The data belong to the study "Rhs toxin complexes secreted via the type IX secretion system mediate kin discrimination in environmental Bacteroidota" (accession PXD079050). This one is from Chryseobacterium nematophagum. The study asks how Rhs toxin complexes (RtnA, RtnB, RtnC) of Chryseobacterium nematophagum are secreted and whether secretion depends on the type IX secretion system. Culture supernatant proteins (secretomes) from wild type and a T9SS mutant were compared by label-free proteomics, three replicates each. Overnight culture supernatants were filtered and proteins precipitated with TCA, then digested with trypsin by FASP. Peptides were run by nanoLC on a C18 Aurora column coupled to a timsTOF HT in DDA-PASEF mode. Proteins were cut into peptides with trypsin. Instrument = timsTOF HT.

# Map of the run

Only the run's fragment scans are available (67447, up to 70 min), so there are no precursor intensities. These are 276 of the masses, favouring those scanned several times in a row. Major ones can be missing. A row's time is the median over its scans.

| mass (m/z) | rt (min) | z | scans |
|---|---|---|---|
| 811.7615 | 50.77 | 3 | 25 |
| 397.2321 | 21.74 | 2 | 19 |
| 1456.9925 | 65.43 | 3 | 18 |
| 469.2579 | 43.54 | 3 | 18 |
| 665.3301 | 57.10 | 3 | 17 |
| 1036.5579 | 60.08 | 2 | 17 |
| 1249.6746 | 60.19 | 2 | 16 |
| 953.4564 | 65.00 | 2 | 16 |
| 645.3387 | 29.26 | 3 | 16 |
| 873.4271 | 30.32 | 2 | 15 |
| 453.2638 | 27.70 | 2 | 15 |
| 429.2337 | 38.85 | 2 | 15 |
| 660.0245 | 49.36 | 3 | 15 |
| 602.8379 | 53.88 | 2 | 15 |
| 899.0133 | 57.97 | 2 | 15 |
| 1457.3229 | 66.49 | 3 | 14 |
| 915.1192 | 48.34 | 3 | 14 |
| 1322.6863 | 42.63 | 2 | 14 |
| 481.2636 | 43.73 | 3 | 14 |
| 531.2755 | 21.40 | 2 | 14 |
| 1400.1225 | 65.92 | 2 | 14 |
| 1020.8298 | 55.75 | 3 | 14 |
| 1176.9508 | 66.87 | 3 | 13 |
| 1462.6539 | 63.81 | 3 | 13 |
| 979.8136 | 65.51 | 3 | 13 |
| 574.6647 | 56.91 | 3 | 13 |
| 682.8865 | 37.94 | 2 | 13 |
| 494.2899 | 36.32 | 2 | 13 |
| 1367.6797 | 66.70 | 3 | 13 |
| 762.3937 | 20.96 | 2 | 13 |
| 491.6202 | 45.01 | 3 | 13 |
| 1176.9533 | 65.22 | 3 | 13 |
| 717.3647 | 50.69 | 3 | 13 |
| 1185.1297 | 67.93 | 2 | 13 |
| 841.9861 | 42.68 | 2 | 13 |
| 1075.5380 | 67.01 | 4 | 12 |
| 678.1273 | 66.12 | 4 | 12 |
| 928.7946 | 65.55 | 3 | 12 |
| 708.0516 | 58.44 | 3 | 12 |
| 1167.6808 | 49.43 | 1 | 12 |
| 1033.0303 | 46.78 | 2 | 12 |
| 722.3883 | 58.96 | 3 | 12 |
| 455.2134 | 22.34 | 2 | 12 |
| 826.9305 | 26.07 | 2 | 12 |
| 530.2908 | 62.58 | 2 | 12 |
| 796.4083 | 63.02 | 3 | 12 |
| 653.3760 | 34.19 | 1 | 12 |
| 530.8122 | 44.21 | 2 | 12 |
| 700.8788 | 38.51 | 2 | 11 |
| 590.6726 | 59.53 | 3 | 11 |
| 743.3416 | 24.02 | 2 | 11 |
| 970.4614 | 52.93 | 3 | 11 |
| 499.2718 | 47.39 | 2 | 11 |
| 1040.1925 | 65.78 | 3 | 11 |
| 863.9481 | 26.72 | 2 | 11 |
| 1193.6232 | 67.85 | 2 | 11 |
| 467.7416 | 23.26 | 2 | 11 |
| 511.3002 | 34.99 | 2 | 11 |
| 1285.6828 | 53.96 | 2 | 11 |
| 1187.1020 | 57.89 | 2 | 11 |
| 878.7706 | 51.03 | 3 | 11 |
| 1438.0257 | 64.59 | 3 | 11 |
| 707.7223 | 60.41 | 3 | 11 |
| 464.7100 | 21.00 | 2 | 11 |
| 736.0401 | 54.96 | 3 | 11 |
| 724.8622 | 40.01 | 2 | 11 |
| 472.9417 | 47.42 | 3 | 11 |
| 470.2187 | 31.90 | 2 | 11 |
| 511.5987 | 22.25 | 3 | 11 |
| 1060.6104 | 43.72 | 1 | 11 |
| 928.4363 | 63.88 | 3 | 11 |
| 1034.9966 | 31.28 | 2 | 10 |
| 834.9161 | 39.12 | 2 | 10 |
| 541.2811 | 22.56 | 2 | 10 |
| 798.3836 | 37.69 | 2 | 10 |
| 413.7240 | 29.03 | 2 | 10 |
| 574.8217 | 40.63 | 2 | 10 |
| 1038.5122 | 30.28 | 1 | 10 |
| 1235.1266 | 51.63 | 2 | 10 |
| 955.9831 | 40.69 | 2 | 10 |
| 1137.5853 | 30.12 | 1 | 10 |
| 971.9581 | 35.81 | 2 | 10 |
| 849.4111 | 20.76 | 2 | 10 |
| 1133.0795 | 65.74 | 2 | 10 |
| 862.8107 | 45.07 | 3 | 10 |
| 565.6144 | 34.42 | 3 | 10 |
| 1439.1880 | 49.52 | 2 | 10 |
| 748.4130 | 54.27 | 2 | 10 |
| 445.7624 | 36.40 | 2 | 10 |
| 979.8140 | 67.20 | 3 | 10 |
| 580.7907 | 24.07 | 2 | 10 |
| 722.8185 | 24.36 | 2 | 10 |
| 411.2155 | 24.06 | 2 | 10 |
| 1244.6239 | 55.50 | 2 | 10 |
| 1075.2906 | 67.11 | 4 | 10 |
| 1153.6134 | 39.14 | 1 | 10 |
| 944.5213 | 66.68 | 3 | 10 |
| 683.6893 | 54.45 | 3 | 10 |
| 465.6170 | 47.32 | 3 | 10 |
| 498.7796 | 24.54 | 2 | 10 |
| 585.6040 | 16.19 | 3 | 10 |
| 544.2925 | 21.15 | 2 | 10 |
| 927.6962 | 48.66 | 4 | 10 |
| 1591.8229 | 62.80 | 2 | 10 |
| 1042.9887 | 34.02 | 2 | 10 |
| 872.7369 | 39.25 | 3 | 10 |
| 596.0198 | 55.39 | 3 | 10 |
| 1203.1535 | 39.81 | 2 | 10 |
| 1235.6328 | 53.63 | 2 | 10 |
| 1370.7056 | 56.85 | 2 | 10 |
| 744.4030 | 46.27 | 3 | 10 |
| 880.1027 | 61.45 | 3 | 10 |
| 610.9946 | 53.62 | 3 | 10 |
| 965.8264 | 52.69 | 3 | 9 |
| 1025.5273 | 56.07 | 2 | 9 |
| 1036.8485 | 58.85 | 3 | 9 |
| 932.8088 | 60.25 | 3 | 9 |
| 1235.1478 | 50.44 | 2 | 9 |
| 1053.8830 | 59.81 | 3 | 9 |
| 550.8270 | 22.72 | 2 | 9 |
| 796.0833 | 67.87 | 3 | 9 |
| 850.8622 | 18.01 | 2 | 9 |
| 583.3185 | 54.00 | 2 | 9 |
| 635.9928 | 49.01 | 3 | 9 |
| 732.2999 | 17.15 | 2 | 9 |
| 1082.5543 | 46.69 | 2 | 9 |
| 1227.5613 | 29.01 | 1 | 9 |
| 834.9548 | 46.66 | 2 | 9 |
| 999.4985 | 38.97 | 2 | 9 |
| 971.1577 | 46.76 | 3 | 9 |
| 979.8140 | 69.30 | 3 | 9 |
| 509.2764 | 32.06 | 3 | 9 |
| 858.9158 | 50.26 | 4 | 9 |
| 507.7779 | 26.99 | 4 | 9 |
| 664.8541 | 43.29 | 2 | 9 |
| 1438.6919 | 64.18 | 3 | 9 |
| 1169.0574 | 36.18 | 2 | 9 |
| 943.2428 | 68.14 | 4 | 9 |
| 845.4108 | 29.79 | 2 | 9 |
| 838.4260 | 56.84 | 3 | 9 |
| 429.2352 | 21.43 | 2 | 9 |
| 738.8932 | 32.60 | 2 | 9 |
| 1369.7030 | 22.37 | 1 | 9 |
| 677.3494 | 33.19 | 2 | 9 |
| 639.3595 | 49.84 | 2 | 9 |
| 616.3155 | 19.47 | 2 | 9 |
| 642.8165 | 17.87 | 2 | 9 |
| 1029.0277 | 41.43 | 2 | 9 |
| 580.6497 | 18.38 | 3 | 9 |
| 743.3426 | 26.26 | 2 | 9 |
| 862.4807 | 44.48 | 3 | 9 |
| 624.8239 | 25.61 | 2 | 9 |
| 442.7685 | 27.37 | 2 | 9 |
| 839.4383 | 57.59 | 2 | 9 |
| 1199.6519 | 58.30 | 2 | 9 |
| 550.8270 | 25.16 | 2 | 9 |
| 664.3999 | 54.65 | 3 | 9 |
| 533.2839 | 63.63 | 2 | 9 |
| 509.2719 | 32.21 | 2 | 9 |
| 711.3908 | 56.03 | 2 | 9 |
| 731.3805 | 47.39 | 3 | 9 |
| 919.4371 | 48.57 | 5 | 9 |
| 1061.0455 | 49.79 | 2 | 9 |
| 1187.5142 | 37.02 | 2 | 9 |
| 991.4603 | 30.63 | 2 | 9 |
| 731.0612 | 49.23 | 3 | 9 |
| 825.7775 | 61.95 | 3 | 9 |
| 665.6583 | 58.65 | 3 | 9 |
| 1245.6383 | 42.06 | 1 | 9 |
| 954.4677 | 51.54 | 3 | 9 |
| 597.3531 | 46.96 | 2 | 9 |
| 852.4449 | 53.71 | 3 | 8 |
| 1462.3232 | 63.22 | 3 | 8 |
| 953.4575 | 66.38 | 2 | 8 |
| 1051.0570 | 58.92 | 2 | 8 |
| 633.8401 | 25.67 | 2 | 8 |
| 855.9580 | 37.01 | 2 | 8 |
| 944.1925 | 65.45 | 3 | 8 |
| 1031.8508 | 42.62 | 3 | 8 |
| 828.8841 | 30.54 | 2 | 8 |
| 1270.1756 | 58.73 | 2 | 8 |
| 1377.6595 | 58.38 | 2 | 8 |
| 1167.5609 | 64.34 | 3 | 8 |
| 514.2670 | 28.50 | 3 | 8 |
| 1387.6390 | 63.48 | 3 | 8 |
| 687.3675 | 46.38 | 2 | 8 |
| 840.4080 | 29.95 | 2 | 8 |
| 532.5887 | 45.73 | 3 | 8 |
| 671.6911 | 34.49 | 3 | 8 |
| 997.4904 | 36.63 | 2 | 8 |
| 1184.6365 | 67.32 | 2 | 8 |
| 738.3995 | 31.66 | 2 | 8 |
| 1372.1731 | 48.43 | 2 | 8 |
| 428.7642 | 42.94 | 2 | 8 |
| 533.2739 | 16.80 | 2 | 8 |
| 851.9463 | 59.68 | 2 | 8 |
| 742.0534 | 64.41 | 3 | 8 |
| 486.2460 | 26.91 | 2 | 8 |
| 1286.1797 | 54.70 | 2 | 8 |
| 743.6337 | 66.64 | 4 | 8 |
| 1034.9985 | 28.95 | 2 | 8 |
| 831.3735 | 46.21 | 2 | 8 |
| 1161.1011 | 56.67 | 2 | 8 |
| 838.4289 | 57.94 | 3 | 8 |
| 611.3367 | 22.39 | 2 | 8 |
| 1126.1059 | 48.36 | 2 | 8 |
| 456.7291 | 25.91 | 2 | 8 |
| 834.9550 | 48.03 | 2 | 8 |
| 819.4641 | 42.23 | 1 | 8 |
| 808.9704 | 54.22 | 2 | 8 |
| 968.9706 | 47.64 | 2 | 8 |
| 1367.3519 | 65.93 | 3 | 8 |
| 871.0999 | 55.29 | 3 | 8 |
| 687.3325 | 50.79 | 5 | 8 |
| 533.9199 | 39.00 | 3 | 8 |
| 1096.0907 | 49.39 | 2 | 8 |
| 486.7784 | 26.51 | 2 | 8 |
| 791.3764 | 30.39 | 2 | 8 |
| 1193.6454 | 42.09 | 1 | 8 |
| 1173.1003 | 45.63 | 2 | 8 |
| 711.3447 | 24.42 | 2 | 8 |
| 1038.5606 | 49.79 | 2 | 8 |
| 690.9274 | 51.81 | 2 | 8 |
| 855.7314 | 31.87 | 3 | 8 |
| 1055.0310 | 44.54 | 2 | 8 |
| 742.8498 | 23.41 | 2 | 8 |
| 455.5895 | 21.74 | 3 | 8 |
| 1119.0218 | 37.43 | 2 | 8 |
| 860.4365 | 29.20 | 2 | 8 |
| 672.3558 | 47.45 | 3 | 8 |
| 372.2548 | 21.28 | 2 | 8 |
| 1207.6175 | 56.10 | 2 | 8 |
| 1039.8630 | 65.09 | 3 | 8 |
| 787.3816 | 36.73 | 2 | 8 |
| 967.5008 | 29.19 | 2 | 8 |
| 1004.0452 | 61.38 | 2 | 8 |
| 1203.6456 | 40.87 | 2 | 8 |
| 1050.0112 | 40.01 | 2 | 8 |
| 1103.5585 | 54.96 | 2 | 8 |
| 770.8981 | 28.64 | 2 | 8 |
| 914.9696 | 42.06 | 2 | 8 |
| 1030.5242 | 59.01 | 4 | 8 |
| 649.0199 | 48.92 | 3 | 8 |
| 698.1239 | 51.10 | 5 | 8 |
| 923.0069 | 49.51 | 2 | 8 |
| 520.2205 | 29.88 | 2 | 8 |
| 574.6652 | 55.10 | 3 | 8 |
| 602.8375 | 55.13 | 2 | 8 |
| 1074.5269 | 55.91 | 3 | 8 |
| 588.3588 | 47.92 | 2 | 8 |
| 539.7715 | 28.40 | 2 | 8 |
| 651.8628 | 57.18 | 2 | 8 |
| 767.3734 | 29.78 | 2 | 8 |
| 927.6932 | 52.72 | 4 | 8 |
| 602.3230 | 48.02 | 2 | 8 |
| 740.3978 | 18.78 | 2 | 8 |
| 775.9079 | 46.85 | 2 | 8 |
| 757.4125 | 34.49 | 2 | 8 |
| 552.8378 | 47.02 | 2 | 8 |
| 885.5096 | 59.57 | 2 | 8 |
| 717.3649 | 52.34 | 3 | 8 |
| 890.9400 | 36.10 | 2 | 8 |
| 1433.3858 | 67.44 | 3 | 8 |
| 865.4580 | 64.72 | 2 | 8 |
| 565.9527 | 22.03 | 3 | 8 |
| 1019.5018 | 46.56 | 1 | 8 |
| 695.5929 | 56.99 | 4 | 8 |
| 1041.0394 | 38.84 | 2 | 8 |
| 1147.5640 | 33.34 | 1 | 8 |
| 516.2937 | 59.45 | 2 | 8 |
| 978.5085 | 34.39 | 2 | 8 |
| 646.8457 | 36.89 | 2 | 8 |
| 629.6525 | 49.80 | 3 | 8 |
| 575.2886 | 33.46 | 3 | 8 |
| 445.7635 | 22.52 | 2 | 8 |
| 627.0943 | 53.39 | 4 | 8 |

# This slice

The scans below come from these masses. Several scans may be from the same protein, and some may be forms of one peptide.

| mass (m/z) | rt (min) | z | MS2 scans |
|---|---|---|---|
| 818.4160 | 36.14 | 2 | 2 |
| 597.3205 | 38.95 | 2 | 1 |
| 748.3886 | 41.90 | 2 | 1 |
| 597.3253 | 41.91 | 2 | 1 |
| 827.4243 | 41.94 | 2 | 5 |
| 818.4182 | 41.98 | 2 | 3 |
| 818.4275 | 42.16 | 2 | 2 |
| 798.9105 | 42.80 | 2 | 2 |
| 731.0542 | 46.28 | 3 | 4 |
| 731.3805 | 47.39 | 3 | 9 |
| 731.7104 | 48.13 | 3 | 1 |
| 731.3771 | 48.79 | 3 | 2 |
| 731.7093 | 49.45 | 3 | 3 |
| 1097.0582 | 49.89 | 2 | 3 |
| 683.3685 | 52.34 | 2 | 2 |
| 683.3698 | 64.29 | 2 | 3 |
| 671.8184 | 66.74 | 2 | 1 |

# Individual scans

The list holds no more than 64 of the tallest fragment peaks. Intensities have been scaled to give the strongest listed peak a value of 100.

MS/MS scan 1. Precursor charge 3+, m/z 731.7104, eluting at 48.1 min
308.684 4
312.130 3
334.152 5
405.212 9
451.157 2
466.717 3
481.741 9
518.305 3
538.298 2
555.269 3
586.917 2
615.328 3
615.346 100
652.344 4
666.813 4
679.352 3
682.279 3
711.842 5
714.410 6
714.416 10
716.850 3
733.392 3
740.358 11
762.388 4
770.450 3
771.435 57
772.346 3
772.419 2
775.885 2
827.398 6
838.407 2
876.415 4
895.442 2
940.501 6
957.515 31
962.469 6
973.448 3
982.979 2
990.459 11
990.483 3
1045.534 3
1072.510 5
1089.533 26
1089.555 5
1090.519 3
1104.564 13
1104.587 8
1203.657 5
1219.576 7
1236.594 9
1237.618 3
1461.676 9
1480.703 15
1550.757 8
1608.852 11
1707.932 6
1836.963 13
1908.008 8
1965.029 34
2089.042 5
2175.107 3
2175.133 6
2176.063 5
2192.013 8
Interpreted peaks:
- 615.35: y5+
- 771.44: y7+
- 957.52: y8+
- 1089.53: b10+
- 740.36: b13++
- 990.46: b9+
- 1608.85: y13+
- 714.42: y6+
- 405.21: y3+
- 1461.68: b13-H2O+
- 1236.59: b11+
- 1104.59: y9+
- 1219.58: b11-NH3+
- 940.50: y8-NH3+
- 827.40: b8+
- 962.47: a9+
- 1707.93: y14+
- 1072.51: b10-NH3+
- 1203.66: y10+
- 711.84: b12++
- 334.15: internal FW
- 973.45: b9-NH3+
- 682.28: b7-NH3+
- 538.30: internal KYVF
- 838.41: b15++
Suggested sequence: NN[Deamidated]GAQVNKYVFWGVPITQ[Deamidated]R (confidence 75%) / NNGAQ[Deamidated]VNKYVFWGVPITQ[Deamidated]R (confidence 20%)

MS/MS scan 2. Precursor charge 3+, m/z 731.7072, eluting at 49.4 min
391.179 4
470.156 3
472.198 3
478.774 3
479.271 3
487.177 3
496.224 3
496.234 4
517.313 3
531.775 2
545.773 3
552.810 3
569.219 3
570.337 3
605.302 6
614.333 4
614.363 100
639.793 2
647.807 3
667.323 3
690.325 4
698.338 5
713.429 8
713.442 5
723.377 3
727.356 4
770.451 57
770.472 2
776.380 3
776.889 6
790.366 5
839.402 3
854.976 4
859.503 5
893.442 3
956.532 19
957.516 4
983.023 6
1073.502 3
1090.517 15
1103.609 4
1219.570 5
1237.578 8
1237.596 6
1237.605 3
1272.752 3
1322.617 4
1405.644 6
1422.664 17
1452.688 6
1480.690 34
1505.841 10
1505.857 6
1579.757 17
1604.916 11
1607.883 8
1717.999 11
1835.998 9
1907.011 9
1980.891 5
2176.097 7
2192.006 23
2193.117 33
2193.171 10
Interpreted peaks:
- 614.36: y5+
- 770.45: y7+
- 1480.69: b13+
- 2193.12: precursor+
- 956.53: y8+
- 1579.76: b14+
- 1090.52: b10+
- 713.43: y6+
- 1607.88: y13+
- 1237.58: b11+
- 1405.64: b12-H2O+
- 1452.69: a13+
- 1219.57: b11-H2O+
- 790.37: b14++
- 1103.61: y9+
- 391.18: internal FWG
- 569.22: b6-NH3+
- 517.31: y4+
- 1073.50: b10-NH3+
- 496.22: b9++
- 487.18: b5+
- 478.77: y8++
- 470.16: b5-NH3+
Suggested sequence: N[Deamidated]N[Deamidated]GAQVNKYVFWGVPITQR (confidence 45%) / NN[Deamidated]GAQ[Deamidated]VNKYVFWGVPITQR (confidence 45%)

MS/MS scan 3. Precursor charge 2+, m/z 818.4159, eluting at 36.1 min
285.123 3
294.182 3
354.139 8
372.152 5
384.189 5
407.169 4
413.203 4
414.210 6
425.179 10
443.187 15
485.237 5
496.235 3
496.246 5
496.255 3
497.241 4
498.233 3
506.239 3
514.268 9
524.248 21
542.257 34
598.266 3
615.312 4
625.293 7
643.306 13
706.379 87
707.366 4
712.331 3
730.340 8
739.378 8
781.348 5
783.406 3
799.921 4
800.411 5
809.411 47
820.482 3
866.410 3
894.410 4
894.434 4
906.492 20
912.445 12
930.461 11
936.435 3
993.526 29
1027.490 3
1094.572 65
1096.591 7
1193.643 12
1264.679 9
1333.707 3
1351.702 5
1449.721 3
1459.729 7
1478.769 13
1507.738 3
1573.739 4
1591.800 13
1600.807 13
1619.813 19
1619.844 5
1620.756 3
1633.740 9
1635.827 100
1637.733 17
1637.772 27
Interpreted peaks:
- 1635.83: precursor+
- 706.38: y6+
- 1094.57: y10+
- 809.41: precursor-H2O++
- 542.26: b7+
- 993.53: y9+
- 524.25: b7-H2O+
- 906.49: y8+
- 443.19: b6+
- 643.31: b8+
- 912.45: b11-H2O+
- 1193.64: y11+
- 930.46: b11+
- 425.18: b6-H2O+
- 1264.68: y12+
- 730.34: b9+
- 739.38: y15++
- 354.14: b5-H2O+
- 625.29: b8-H2O+
- 1459.73: y15-H2O+
- 372.15: b5+
- 1351.70: y13+
- 413.20: internal PLSD
- 615.31: a8+
- 285.12: b4+
- 496.24: y4+
- 1333.71: y13-H2O+
- 712.33: b9-H2O+
- 294.18: y2+
- 1027.49: b12+
Suggested sequence: GTS[Dehydrated]GSAVTSSIPLSDFK (confidence 60%) / GTSGS[Dehydrated]AVTSSIPLSDFK (confidence 20%) / GT[Dehydrated]SGSAVTSSIPLSDFK (confidence 10%)

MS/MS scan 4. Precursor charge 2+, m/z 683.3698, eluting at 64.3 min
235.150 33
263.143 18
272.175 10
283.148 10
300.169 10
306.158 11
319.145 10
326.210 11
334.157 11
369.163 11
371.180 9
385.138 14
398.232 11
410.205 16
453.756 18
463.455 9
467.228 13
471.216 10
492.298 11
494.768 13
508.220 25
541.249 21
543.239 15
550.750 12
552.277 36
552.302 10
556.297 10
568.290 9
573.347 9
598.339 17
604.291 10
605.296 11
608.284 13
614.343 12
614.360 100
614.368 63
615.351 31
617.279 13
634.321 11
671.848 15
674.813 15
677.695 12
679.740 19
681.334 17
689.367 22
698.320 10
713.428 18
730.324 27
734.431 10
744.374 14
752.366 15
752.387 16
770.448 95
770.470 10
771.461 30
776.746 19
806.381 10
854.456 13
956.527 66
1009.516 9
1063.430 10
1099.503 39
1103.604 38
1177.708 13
Interpreted peaks:
- 614.36: y5+
- 770.45: y7+
- 956.53: y8+
- 1103.60: y9+
- 713.43: y6+
- 410.21: b3+
- 552.30: y9++
Suggested sequence: YVFWGVPITQR (confidence 99%)

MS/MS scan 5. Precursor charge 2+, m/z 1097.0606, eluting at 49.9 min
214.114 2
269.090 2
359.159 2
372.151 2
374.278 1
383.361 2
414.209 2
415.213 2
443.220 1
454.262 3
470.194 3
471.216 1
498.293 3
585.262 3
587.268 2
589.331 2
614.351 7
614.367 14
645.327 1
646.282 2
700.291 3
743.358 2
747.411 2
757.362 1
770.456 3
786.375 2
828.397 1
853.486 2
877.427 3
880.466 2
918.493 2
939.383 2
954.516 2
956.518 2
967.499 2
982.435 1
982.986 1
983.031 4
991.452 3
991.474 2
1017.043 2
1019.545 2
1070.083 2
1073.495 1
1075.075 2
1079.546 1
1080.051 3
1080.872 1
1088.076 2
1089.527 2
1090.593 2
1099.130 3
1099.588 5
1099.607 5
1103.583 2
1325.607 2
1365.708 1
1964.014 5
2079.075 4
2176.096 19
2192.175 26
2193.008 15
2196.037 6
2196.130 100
Against scan 4, this peptide measures about 827.38 Da heavier. Shared peaks include that scan's y5+, y7+, y8+ and y9+.
Interpreted peaks:
- 614.37: y5+
- 1964.01: y17+
- 2079.08: y18+
- 585.26: b6+
- 700.29: b7+
- 770.46: y7+
- 991.45: b9+
- 1103.58: y9+
- 918.49: y15++
- 269.09: b3-H2O+
- 747.41: y12++
- 956.52: y8+
- 1073.50: b10-NH3+
- 828.40: b8+
- 1365.71: y11+
Suggested sequence: NN[Deamidated]GAQVN[Deamidated]KYVFWGVPITQR (confidence 85%) / N[Deamidated]NGAQVN[Deamidated]KYVFWGVPITQR (confidence 10%)

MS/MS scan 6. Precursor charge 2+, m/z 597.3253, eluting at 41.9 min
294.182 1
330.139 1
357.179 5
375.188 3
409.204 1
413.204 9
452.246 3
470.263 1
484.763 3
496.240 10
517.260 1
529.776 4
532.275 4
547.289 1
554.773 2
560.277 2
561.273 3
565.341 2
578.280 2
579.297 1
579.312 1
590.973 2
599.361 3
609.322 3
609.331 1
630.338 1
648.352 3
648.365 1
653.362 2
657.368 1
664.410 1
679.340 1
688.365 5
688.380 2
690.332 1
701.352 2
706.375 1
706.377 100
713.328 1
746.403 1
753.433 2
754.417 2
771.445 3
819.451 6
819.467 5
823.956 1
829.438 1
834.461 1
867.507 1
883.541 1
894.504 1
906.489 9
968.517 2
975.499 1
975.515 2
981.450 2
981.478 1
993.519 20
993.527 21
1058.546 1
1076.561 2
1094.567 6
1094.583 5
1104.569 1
Interpreted peaks:
- 706.38: y6+
- 993.53: y9+
- 496.24: y4+
- 906.49: y8+
- 413.20: internal PLSD
- 1094.57: y10+
- 819.47: y7+
- 357.18: b4-H2O+
- 688.37: y6-H2O+
- 609.32: y5+
- 375.19: b4+
- 975.52: y9-H2O+
- 1076.56: y10-H2O+
- 409.20: y3+
- 294.18: y2+
- 470.26: b5-H2O+
Suggested sequence: VTSSIPLSDFK (confidence 99%)

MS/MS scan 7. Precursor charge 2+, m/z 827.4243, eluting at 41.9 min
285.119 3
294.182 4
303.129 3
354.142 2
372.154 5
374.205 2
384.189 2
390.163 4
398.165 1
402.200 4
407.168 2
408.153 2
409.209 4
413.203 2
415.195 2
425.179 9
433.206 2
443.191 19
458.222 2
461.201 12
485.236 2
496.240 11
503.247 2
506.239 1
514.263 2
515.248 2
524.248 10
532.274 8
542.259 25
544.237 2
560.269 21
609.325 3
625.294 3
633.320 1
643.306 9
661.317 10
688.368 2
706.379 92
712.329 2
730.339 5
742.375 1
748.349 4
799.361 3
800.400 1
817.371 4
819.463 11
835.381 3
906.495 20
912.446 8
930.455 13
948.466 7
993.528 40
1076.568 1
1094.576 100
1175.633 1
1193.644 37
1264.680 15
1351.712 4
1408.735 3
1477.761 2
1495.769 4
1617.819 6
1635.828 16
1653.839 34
Relative to scan 6, this peptide measures about 460.20 Da heavier. Recurring here: that scan's y3+, y4+, y5+, y6+, y7+, y8+, y9+ and y10+. Shifted by that mass: that scan's b4+ to 835.38 (b10+ here).
Interpreted peaks:
- 1094.58: y10+
- 706.38: y6+
- 993.53: y9+
- 1193.64: y11+
- 1653.84: precursor+
- 542.26: b7-H2O+
- 560.27: b7+
- 906.50: y8+
- 443.19: b6-H2O+
- 1264.68: y12+
- 930.46: b11-H2O+
- 461.20: b6+
- 819.46: y7+
- 496.24: y4+
- 661.32: b8+
- 643.31: b8-H2O+
- 532.27: a7+
- 948.47: b11+
- 372.15: b5-H2O+
- 730.34: b9-H2O+
- 390.16: b5+
- 1351.71: y13+
- 1495.77: y15+
- 817.37: b10-H2O+
- 409.21: y3+
- 294.18: y2+
- 748.35: b9+
- 835.38: b10+
- 285.12: b4-H2O+
- 303.13: b4+
- 1408.74: y14+
- 609.33: y5+
- 413.20: internal PLSD
- 688.37: y6-H2O+
- 433.21: a6+
- 1477.76: y15-H2O+
- 633.32: a8+
- 1076.57: y10-H2O+
- 1175.63: y11-H2O+
Suggested sequence: GTSGSAVTSSIPLSDFK (confidence 99%)

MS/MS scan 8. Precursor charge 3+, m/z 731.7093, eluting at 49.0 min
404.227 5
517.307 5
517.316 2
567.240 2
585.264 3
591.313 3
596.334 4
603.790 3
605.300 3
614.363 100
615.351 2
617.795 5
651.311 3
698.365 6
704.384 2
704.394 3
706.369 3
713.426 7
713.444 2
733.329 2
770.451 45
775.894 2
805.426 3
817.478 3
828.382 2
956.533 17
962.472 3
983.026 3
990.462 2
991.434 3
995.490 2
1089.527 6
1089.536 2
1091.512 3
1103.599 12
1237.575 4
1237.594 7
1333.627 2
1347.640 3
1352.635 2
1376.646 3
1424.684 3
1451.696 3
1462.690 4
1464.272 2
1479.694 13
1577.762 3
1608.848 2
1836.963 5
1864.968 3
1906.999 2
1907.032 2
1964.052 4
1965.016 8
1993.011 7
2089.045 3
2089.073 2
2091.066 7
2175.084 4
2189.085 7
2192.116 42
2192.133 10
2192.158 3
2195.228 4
Same neutral mass as scan 5, at another charge. A modification may sit on another residue here, which would move the fragments between the two sites. The peaks in common include that scan's b6+, b8+, b9+, y5+, y7+, y8+ and y9+.
Interpreted peaks:
- 614.36: y5+
- 770.45: y7+
- 956.53: y8+
- 1103.60: y9+
- 1965.02: y17+
- 1237.59: b11+
- 713.43: y6+
- 1836.96: y15+
- 404.23: y3+
- 517.31: y4+
- 1462.69: b13-H2O+
- 983.03: y17++
- 991.43: b9+
- 585.26: b6+
- 828.38: b8+
- 1608.85: y13+
Suggested sequence: NNGAQ[Deamidated]VN[Deamidated]KYVFWGVPITQR (confidence 50%) / NN[Deamidated]GAQVN[Deamidated]KYVFWGVPITQR (confidence 35%) / N[Deamidated]NGAQVN[Deamidated]KYVFWGVPITQR (confidence 10%)

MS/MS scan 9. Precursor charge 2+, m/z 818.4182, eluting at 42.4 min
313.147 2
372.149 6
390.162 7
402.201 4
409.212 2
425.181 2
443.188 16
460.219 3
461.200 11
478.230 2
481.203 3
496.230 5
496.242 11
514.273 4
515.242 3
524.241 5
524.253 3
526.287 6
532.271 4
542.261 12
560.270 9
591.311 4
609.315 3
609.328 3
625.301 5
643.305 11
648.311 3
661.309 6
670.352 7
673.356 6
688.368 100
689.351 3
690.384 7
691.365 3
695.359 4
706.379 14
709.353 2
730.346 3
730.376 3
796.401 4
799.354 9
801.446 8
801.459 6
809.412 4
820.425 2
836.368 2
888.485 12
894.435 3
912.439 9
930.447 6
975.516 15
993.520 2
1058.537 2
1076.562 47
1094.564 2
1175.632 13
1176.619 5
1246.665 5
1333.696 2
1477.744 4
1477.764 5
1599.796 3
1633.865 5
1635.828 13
Interpreted peaks: -
Suggested sequence: no peptide assigned

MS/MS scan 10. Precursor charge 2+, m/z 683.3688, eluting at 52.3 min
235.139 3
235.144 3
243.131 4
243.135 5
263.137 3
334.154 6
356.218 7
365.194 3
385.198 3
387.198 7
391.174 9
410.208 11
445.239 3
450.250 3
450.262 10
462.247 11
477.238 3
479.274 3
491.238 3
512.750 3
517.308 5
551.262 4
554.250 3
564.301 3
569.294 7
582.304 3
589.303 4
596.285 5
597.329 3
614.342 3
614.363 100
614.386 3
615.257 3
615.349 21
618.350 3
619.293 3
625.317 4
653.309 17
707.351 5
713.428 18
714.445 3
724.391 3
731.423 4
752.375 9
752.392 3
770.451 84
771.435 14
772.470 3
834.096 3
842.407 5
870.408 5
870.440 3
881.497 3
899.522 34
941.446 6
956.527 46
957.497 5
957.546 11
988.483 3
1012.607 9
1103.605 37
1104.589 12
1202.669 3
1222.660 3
The same precursor as scan 4, but 12 min earlier. The peaks in common include that scan's b3+, y5+, y6+, y7+, y8+ and y9+.
Interpreted peaks:
- 614.36: y5+
- 770.45: y7+
- 956.53: y8+
- 1103.61: y9+
- 713.43: y6+
- 653.31: b5+
- 410.21: b3+
- 391.17: internal FWG
- 752.38: b6+
- 387.20: y3-NH3+
- 334.15: internal FW
- 517.31: y4+
- 596.29: b4+
- 625.32: a5+
- 597.33: y5-NH3+
- 235.14: a2+
- 1202.67: y10+
- 263.14: b2+
Suggested sequence: YVFWGVPITQR (confidence 99%)

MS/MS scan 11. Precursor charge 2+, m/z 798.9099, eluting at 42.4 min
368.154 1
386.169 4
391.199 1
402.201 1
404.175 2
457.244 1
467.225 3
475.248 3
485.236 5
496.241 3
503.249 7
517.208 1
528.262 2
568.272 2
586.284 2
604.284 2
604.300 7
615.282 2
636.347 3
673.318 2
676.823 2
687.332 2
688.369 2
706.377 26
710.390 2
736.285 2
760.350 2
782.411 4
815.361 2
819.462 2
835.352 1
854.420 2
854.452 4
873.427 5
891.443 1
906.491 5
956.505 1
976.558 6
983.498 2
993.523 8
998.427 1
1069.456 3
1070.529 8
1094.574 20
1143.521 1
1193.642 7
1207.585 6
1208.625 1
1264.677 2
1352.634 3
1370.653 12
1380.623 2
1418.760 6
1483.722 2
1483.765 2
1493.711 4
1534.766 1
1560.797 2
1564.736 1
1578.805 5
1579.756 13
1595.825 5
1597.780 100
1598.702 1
Compared with scan 7, the neutral mass is about 57.03 Da lighter. Shared peaks include that scan's y4+, y6+, y7+, y8+, y9+, y10+, y11+ and y12+. Moved by the same mass: that scan's b6+ to 404.18 (b5+ here), b7+ to 503.25 (b6+ here), b8+ to 604.30 (b7+ here), b11+ to 891.44 (b10+ here).
Interpreted peaks:
- 706.38: y6+
- 1094.57: y10+
- 993.52: y9+
- 604.30: b7+
- 1193.64: y11+
- 503.25: b6+
- 873.43: b10-H2O+
- 906.49: y8+
- 485.24: b6-H2O+
- 386.17: b5-H2O+
- 496.24: y4+
- 475.25: a6+
- 1264.68: y12+
- 404.18: b5+
- 819.46: y7+
- 586.28: b7-H2O+
- 673.32: b8-H2O+
- 688.37: y6-H2O+
- 760.35: b9-H2O+
- 391.20: y3-H2O+
- 891.44: b10+
Suggested sequence: TSGSAVTSSIPLSDFK (confidence 99%)

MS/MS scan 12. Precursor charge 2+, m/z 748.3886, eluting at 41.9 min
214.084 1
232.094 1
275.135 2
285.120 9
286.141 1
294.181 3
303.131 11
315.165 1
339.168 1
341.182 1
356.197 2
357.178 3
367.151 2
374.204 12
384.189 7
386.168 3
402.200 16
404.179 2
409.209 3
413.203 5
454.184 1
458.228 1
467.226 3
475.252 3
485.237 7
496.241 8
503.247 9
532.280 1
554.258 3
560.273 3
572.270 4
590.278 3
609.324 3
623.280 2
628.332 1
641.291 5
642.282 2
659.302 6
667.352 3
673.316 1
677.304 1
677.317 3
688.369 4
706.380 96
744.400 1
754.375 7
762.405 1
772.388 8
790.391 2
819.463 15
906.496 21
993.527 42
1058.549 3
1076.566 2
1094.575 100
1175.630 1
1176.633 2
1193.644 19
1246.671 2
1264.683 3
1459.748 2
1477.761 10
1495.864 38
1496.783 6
Relative to scan 11, the neutral mass is about 101.04 Da lighter. The peaks in common include that scan's y4+, y6+, y7+, y8+, y9+, y10+, y11+ and y12+. Shifted by that mass: that scan's b5+ to 303.13 (b4+ here), b6+ to 402.20 (b5+ here), b7+ to 503.25 (b6+ here), b10+ to 790.39 (b9+ here).
Interpreted peaks:
- 1094.58: y10+
- 706.38: y6+
- 993.53: y9+
- 906.50: y8+
- 1193.64: y11+
- 402.20: b5+
- 819.46: y7+
- 374.20: a5+
- 303.13: b4+
- 285.12: b4-H2O+
- 503.25: b6+
- 496.24: y4+
- 772.39: b9-H2O+
- 485.24: b6-H2O+
- 384.19: b5-H2O+
- 659.30: b8-H2O+
- 413.20: internal PLSD
- 572.27: b7-H2O+
- 688.37: y6-H2O+
- 409.21: y3+
- 590.28: b7+
- 1264.68: y12+
- 560.27: internal PLSDF
- 294.18: y2+
- 667.35: y13-H2O++
- 609.32: y5+
- 475.25: a6+
- 790.39: b9+
- 1076.57: y10-H2O+
- 1246.67: y12-H2O+
- 275.14: a4+
- 214.08: b3-H2O+
- 232.09: b3+
- 315.17: internal GSAV
- 762.41: a9+
- 1175.63: y11-H2O+
Suggested sequence: SGSAVTSSIPLSDFK (confidence 99%)

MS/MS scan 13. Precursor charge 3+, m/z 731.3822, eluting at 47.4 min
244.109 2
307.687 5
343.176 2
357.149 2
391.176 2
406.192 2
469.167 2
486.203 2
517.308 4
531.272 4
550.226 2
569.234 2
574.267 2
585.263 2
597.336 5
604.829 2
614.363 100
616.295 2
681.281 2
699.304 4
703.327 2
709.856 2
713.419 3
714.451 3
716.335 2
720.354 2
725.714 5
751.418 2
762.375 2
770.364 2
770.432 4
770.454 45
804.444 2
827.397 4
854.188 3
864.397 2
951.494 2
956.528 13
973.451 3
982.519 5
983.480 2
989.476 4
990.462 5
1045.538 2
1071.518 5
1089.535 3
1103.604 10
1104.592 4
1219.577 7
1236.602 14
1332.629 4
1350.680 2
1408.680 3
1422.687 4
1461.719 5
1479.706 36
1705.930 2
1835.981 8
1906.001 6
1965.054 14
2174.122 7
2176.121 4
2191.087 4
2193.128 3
Relative to scan 5, the neutral mass is about 0.98 Da lighter. Recurring here: that scan's b6+, y5+, y7+, y8+ and y9+. Shifted by that mass: that scan's b7+ to 699.30, b8+ to 827.40, b9+ to 990.46.
Interpreted peaks:
- 614.36: y5+
- 770.45: y7+
- 1479.71: b13+
- 1236.60: b11+
- 956.53: y8+
- 1103.60: y9+
- 1835.98: y15+
- 1219.58: b11-NH3+
- 1461.72: b13-H2O+
- 597.34: y5-NH3+
- 725.71: precursor-NH3+++
- 990.46: b9+
- 307.69: y5++
- 982.52: y17++
- 1071.52: b10-H2O+
- 1422.69: b12+
- 517.31: y4+
- 827.40: b8+
- 699.30: b7+
- 1089.54: b10+
- 713.42: y6+
- 973.45: b9-NH3+
- 343.18: internal WGV
- 244.11: internal WG
- 804.44: y13++
- 486.20: b5+
- 585.26: b6+
- 703.33: b12-NH3++
- 357.15: b4+
- 681.28: b7-H2O+
- 391.18: internal FWG
- 469.17: b5-NH3+
Suggested sequence: NNGAQ[Deamidated]VNKYVFWGVPITQR (confidence 95%)

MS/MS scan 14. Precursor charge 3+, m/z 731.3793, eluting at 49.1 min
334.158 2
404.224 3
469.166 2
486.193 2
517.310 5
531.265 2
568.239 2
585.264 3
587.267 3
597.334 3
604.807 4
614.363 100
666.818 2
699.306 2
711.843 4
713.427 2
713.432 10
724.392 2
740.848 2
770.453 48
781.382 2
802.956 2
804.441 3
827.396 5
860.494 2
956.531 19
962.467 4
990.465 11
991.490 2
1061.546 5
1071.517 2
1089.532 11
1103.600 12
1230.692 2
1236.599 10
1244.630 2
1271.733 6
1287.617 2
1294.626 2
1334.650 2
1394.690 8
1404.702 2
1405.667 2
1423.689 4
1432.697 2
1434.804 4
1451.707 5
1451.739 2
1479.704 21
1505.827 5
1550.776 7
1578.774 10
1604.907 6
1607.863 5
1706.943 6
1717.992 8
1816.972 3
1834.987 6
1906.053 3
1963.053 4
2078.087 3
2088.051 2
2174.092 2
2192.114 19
Same precursor as scan 13, but 2 min later. A modification may sit on another residue here, which would move the fragments between the two sites. Recurring here: that scan's b13+, y4+, y5+, y6+, y7+, y8+, y9+ and y13++.
Interpreted peaks:
- 614.36: y5+
- 770.45: y7+
- 1479.70: b13+
- 956.53: y8+
- 2192.11: precursor+
- 1103.60: y9+
- 990.47: b9+
- 1089.53: b10+
- 1578.77: b14+
- 1236.60: b11+
- 713.43: y6+
- 1550.78: a14+
- 1834.99: y15+
- 1706.94: y14+
- 1451.71: a13+
- 517.31: y4+
- 1607.86: y13+
- 827.40: b8+
- 1963.05: y17+
- 711.84: b12++
- 962.47: a9+
- 404.22: y3+
- 585.26: b6+
- 1906.05: y16+
- 2078.09: y18+
- 597.33: y5-NH3+
- 1816.97: y15-H2O+
- 804.44: y13++
- 469.17: b5-NH3+
- 568.24: b6-NH3+
- 1071.52: b10-H2O+
- 1405.67: b12-NH3+
- 781.38: b14-NH3++
- 486.19: b5+
- 699.31: b7+
Suggested sequence: NN[Deamidated]GAQVNKYVFWGVPITQR (confidence 85%) / N[Deamidated]NGAQVNKYVFWGVPITQR (confidence 10%)

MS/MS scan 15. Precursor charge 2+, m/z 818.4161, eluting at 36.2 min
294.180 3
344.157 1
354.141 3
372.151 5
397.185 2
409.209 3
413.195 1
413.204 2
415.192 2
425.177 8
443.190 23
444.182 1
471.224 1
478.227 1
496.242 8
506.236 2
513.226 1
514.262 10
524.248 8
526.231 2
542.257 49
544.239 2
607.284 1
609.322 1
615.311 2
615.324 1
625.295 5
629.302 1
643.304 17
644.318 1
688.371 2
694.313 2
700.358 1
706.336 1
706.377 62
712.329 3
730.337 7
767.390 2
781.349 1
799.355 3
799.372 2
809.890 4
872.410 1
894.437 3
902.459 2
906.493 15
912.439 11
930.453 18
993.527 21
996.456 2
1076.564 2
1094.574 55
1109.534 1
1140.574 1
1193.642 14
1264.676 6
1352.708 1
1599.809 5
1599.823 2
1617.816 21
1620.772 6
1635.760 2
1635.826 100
Interpreted peaks:
- 1635.83: precursor+
- 706.38: y6+
- 1094.57: y10+
- 542.26: b7+
- 443.19: b6+
- 993.53: y9+
- 930.45: b11+
- 643.30: b8+
- 906.49: y8+
- 1193.64: y11+
- 912.44: b11-H2O+
- 514.26: a7+
- 496.24: y4+
- 425.18: b6-H2O+
- 524.25: b7-H2O+
- 730.34: b9+
- 1264.68: y12+
- 372.15: b5+
- 625.30: b8-H2O+
- 409.21: y3+
- 712.33: b9-H2O+
- 294.18: y2+
- 799.36: b10-H2O+
- 354.14: b5-H2O+
- 413.20: internal PLSD
- 1076.56: y10-H2O+
- 415.19: a6+
- 615.31: a8+
- 902.46: a11+
- 688.37: y6-H2O+
- 478.23: y4-H2O+
- 344.16: a5+
- 609.32: y5+
Suggested sequence: GT[Dehydrated]SGSAVTSSIPLSDFK (confidence 45%) / GTS[Dehydrated]GSAVTSSIPLSDFK (confidence 20%) / GTSGS[Dehydrated]AVTSSIPLSDFK (confidence 20%)

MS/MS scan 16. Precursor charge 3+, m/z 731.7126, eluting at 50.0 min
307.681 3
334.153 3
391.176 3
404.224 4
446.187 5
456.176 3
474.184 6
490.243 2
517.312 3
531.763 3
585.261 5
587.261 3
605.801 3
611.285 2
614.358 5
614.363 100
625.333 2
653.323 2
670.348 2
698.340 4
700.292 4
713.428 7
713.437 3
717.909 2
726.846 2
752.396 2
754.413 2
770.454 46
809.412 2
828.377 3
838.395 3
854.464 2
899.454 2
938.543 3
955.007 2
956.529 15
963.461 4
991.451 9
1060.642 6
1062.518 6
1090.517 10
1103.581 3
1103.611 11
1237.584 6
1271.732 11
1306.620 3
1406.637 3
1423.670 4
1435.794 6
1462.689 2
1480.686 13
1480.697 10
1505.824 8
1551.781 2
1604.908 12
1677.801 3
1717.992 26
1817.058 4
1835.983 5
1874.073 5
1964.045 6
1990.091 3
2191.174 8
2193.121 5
The same neutral mass as scan 5, at another charge and at about the same time. The peaks in common include scan 5's b6+, b7+, b9+, y5+, y7+, y8+ and y17+.
Interpreted peaks:
- 614.36: y5+
- 770.45: y7+
- 956.53: y8+
- 1480.69: b13+
- 1103.61: y9+
- 1090.52: b10+
- 991.45: b9+
- 713.43: y6+
- 1964.05: y17+
- 1062.52: a10+
- 1237.58: b11+
- 2193.12: precursor+
- 1835.98: y15+
- 585.26: b6+
- 700.29: b7+
- 1423.67: b12+
- 404.22: y3+
- 391.18: internal FWG
- 1406.64: b12-NH3+
- 828.38: b8+
- 307.68: y5++
- 334.15: internal FW
- 517.31: y4+
- 1462.69: b13-H2O+
- 490.24: internal VFWG
- 854.46: y14++
Suggested sequence: NN[Deamidated]GAQVN[Deamidated]KYVFWGVPITQR (confidence 75%) / N[Deamidated]NGAQVN[Deamidated]KYVFWGVPITQR (confidence 20%)

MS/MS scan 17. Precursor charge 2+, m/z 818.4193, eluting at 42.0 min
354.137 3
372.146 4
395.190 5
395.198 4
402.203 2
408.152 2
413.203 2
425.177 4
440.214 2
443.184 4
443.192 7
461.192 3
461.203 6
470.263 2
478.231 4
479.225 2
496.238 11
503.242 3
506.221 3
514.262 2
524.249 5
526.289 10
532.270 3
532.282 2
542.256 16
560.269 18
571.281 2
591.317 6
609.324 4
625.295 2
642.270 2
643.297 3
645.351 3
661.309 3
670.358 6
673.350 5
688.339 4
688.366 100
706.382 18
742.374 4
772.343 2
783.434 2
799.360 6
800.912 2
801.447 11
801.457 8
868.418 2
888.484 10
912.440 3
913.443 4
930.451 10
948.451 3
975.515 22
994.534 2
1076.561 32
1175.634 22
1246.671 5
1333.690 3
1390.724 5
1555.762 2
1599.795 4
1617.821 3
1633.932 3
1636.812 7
Interpreted peaks: -
Suggested sequence: no reliable match

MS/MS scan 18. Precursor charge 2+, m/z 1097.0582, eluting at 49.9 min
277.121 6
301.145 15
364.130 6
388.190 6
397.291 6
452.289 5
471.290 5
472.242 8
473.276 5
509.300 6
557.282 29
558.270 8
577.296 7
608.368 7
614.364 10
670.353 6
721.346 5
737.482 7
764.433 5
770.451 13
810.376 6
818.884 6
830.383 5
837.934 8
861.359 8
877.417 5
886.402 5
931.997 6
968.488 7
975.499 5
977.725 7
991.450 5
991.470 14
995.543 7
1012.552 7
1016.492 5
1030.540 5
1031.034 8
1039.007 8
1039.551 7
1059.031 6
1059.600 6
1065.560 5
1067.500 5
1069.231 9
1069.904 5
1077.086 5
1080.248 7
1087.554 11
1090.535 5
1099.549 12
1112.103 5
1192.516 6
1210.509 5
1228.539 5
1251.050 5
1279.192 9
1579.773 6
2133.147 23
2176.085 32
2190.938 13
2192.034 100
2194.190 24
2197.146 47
Interpreted peaks:
- 770.45: y7+
- 614.36: y5+
- 1031.03: y18-NH3++
- 1039.55: y18++
- 810.38: b8-H2O+
- 1579.77: b14+
- 830.38: b15-NH3++
- 1090.54: b10+
- 991.45: b9+
- 1030.54: y18-H2O++
Suggested sequence: N[Deamidated]N[Deamidated]GAQVNKYVFWGVPITQR (confidence 30%) / N[Deamidated]NGAQVN[Deamidated]KYVFWGVPITQR (confidence 10%) / N[Deamidated]NGAQ[Deamidated]VNKYVFWGVPITQR (confidence 5%)

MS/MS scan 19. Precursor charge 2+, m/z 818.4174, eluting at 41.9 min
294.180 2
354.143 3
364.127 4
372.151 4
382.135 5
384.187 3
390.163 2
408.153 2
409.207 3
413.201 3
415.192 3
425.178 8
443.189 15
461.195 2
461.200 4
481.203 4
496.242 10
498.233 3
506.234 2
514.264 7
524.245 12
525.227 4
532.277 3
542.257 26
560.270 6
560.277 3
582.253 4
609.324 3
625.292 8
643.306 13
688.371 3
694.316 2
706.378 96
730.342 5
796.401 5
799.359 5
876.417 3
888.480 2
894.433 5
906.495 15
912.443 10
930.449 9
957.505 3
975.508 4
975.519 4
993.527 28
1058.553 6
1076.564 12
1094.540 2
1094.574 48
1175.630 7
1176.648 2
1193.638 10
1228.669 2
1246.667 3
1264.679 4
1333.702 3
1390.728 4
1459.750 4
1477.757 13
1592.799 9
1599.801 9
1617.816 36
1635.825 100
Relative to scan 7, this peptide measures about 18.01 Da lighter. The peaks in common include that scan's y4+, y5+, y6+, y8+, y9+, y10+, y11+ and y12+. Shifted by that mass: that scan's b5+ to 372.15, b6+ to 443.19, b7+ to 542.26, b8+ to 643.31, b9+ to 730.34.
Interpreted peaks:
- 1635.83: precursor+
- 706.38: y6+
- 1094.57: y10+
- 993.53: y9+
- 542.26: b7+
- 906.50: y8+
- 443.19: b6+
- 1477.76: y15+
- 643.31: b8+
- 524.25: b7-H2O+
- 1076.56: y10-H2O+
- 496.24: y4+
- 1193.64: y11+
- 912.44: b11-H2O+
- 930.45: b11+
- 625.29: b8-H2O+
- 425.18: b6-H2O+
- 514.26: a7+
- 1175.63: y11-H2O+
- 560.27: internal PLSDF
- 730.34: b9+
- 799.36: b10-H2O+
- 372.15: b5+
- 1459.75: y15-H2O+
- 975.52: y9-H2O+
- 1390.73: y14+
- 1264.68: y12+
- 413.20: internal PLSD
- 1333.70: y13+
- 415.19: a6+
- 609.32: y5+
- 1246.67: y12-H2O+
- 688.37: y6-H2O+
- 354.14: b5-H2O+
- 409.21: y3+
- 888.48: y8-H2O+
- 294.18: y2+
Suggested sequence: GTSGS[Dehydrated]AVTSSIPLSDFK (confidence 75%) / GTS[Dehydrated]GSAVTSSIPLSDFK (confidence 10%)

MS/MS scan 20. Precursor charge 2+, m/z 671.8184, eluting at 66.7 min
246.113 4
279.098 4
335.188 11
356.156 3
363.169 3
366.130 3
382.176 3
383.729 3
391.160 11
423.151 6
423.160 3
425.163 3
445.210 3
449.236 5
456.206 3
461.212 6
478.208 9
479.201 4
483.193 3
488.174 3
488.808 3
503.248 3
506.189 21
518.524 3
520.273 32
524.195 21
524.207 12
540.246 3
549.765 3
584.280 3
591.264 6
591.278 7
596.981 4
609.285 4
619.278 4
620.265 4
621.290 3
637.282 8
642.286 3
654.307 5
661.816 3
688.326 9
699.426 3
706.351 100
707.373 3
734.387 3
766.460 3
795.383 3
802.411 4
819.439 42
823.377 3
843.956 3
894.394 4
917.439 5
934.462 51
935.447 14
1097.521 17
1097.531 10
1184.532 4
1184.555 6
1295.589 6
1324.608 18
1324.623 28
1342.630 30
Interpreted peaks:
- 706.35: y6+
- 934.46: y8+
- 819.44: y7+
- 520.27: y5+
- 1342.63: precursor+
- 524.20: b5+
- 506.19: b5-H2O+
- 1097.52: y9+
- 391.16: b4-H2O+
- 335.19: y3+
- 637.28: b6+
- 1184.56: y10+
- 423.15: internal GSYD
- 449.24: y4+
- 917.44: y8-NH3+
- 609.29: a6+
- 246.11: b3+
- 619.28: b6-H2O+
- 802.41: y7-NH3+
- 894.39: b8+
- 279.10: internal YD
- 584.28: y10-NH3++
- 823.38: b7+
- 366.13: internal SYD
- 503.25: y5-NH3+
- 621.29: y11++
Suggested sequence: TGSYDIWANTSK (confidence 99%)

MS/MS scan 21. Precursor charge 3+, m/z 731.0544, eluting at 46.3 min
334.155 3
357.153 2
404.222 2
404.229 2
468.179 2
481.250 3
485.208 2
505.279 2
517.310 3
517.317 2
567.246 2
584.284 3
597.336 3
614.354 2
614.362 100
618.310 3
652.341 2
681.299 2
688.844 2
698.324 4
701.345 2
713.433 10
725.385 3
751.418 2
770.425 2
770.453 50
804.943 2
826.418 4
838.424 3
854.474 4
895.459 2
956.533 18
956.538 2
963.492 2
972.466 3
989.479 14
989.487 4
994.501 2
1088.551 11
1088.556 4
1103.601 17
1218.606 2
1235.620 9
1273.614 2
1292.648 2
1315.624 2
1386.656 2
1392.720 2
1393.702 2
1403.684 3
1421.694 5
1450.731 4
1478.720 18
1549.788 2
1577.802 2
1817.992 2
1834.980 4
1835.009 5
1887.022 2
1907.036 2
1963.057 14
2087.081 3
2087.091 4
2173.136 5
Against scan 14, the neutral mass is about 0.97 Da lighter. Shared peaks include scan 14's y4+, y5+, y6+, y7+, y8+, y9+, y15+ and y17+. Moved by the same mass: scan 14's b5+ to 485.21, b6+ to 584.28, b7+ to 698.32, b8+ to 826.42, b9+ to 989.48.
Interpreted peaks:
- 614.36: y5+
- 770.45: y7+
- 1478.72: b13+
- 956.53: y8+
- 1103.60: y9+
- 989.48: b9+
- 1963.06: y17+
- 1088.55: b10+
- 713.43: y6+
- 1235.62: b11+
- 1835.01: y15+
- 1421.69: b12+
- 826.42: b8+
- 1450.73: a13+
- 698.32: b7+
- 517.31: y4+
- 1403.68: b12-H2O+
- 584.28: b6+
- 618.31: b11++
- 725.39: precursor-NH3+++
- 334.16: internal FW
- 972.47: b9-NH3+
- 597.34: y5-NH3+
- 1817.99: y15-NH3+
- 468.18: b5-NH3+
- 681.30: b7-NH3+
- 485.21: b5+
- 1577.80: b14+
- 1549.79: a14+
- 404.22: y3+
- 1218.61: b11-NH3+
- 357.15: b4+
- 1393.70: a12+
- 505.28: internal VNKY
- 567.25: b6-NH3+
Suggested sequence: NNGAQVNKYVFWGVPITQR (confidence 99%)

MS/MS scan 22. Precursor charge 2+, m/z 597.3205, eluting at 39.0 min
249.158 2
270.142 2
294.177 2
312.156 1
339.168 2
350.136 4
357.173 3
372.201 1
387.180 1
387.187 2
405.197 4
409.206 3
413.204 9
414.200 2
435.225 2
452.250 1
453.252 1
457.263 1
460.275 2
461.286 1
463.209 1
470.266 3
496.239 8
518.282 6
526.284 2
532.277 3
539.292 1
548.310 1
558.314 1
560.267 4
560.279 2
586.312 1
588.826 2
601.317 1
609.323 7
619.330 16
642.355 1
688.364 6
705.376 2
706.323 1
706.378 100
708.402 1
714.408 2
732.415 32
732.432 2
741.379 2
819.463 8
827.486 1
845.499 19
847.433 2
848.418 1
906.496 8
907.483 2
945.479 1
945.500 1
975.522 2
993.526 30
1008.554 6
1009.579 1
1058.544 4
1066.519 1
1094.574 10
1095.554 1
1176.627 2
Same precursor as scan 6, but 3 min earlier. Recurring here: that scan's y3+, y4+, y5+, y6+, y7+, y8+, y9+ and y10+.
Interpreted peaks:
- 706.38: y6+
- 993.53: y9+
- 1094.57: y10+
- 413.20: internal PLSD
- 496.24: y4+
- 819.46: y7+
- 906.50: y8+
- 609.32: y5+
- 688.36: y6-H2O+
- 350.14: internal SDF
- 357.17: b4-H2O+
- 409.21: y3+
- 470.27: b5-H2O+
- 294.18: y2+
- 270.14: b3-H2O+
- 975.52: y9-H2O+
Suggested sequence: VTSSIPLSDFK (confidence 99%)

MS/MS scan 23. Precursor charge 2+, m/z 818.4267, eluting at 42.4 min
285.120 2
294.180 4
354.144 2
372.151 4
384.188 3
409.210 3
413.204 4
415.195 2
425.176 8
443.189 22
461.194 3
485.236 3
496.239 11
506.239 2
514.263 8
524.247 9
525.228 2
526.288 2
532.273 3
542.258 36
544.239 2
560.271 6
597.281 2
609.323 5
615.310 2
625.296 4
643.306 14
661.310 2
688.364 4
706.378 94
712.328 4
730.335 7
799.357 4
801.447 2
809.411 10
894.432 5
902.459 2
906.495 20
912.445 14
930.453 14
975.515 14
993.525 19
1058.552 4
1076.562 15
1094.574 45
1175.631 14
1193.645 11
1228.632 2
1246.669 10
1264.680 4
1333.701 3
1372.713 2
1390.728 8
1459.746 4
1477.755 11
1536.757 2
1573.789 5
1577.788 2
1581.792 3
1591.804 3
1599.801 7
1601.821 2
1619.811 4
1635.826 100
Relative to scan 7, the neutral mass is about 18.00 Da lighter. Shared peaks include that scan's y4+, y5+, y6+, y8+, y9+, y10+, y11+ and y12+. Shifted by that mass: scan 7's b8+ to 643.31, b11+ to 930.45, y13+ to 1333.70, y14+ to 1390.73, y15+ to 1477.76.
Interpreted peaks:
- 1635.83: precursor+
- 706.38: y6+
- 1094.57: y10+
- 542.26: b7+
- 443.19: b6+
- 906.50: y8+
- 993.53: y9+
- 1076.56: y10-H2O+
- 643.31: b8+
- 975.52: y9-H2O+
- 1175.63: y11-H2O+
- 912.45: b11-H2O+
- 930.45: b11+
- 1477.76: y15+
- 496.24: y4+
- 1193.65: y11+
- 809.41: precursor-H2O++
- 1246.67: y12-H2O+
- 524.25: b7-H2O+
- 425.18: b6-H2O+
- 1390.73: y14+
- 514.26: a7+
- 730.34: b9+
- 560.27: internal PLSDF
- 609.32: y5+
- 712.33: b9-H2O+
- 799.36: b10-H2O+
- 413.20: internal PLSD
- 1459.75: y15-H2O+
- 688.36: y6-H2O+
- 372.15: b5+
- 625.30: b8-H2O+
- 1264.68: y12+
- 294.18: y2+
- 409.21: y3+
- 1333.70: y13+
- 415.20: a6+
- 354.14: b5-H2O+
- 285.12: b4-H2O+
- 902.46: a11+
- 615.31: a8+
- 801.45: y7-H2O+
- 1372.71: y14-H2O+
Suggested sequence: GTSGS[Dehydrated]AVTSSIPLSDFK (confidence 85%)

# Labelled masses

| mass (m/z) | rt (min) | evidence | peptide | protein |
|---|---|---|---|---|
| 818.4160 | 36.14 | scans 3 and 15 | GTS[Dehydrated]GSAVTSSIPLSDFK (site uncertain) | T9SS C-terminal target domain-containing protein (A0A3M7LFJ5) |
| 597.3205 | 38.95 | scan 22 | VTSSIPLSDFK | T9SS C-terminal target domain-containing protein (A0A3M7LFJ5) |
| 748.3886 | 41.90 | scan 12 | SGSAVTSSIPLSDFK | T9SS C-terminal target domain-containing protein (A0A3M7LFJ5) |
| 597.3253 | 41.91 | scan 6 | VTSSIPLSDFK | T9SS C-terminal target domain-containing protein (A0A3M7LFJ5) |
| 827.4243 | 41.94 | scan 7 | GTSGSAVTSSIPLSDFK | T9SS C-terminal target domain-containing protein (A0A3M7LFJ5) |
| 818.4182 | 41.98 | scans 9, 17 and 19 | GTSGS[Dehydrated]AVTSSIPLSDFK (site uncertain) | T9SS C-terminal target domain-containing protein (A0A3M7LFJ5) |
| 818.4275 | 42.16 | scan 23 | GTSGS[Dehydrated]AVTSSIPLSDFK | T9SS C-terminal target domain-containing protein (A0A3M7LFJ5) |
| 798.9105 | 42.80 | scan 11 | TSGSAVTSSIPLSDFK | T9SS C-terminal target domain-containing protein (A0A3M7LFJ5) |
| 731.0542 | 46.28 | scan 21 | NNGAQVNKYVFWGVPITQR | T9SS C-terminal target domain-containing protein (A0A3M7LFJ5) |
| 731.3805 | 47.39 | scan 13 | NNGAQ[Deamidated]VNKYVFWGVPITQR | T9SS C-terminal target domain-containing protein (A0A3M7LFJ5) |
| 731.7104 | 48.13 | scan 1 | NN[Deamidated]GAQVNKYVFWGVPITQ[Deamidated]R (site uncertain) | T9SS C-terminal target domain-containing protein (A0A3M7LFJ5) |
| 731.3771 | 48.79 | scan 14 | NN[Deamidated]GAQVNKYVFWGVPITQR (site uncertain) | T9SS C-terminal target domain-containing protein (A0A3M7LFJ5) |
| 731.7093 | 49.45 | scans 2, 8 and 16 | NN[Deamidated]GAQVN[Deamidated]KYVFWGVPITQR (site uncertain) | T9SS C-terminal target domain-containing protein (A0A3M7LFJ5) |
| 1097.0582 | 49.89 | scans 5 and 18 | NN[Deamidated]GAQVN[Deamidated]KYVFWGVPITQR (site uncertain) | T9SS C-terminal target domain-containing protein (A0A3M7LFJ5) |
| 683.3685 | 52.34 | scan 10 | YVFWGVPITQR | T9SS C-terminal target domain-containing protein (A0A3M7LFJ5) |
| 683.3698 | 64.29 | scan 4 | YVFWGVPITQR | T9SS C-terminal target domain-containing protein (A0A3M7LFJ5) |
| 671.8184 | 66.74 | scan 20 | TGSYDIWANTSK | T9SS C-terminal target domain-containing protein (A0A3M7LFJ5) |

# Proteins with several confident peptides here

- Scans 1, 2, 3, 4, 5, 6, 7, 8, 10, 11, 12, 13, 14, 15, 16, 19, 20, 21, 22 and 23: 7 peptides of T9SS C-terminal target domain-containing protein (D1632_04965, A0A3M7LFJ5). These scans cover residues 178-206 and 383-401 of its 806 residues. Scan 18 may belong here too.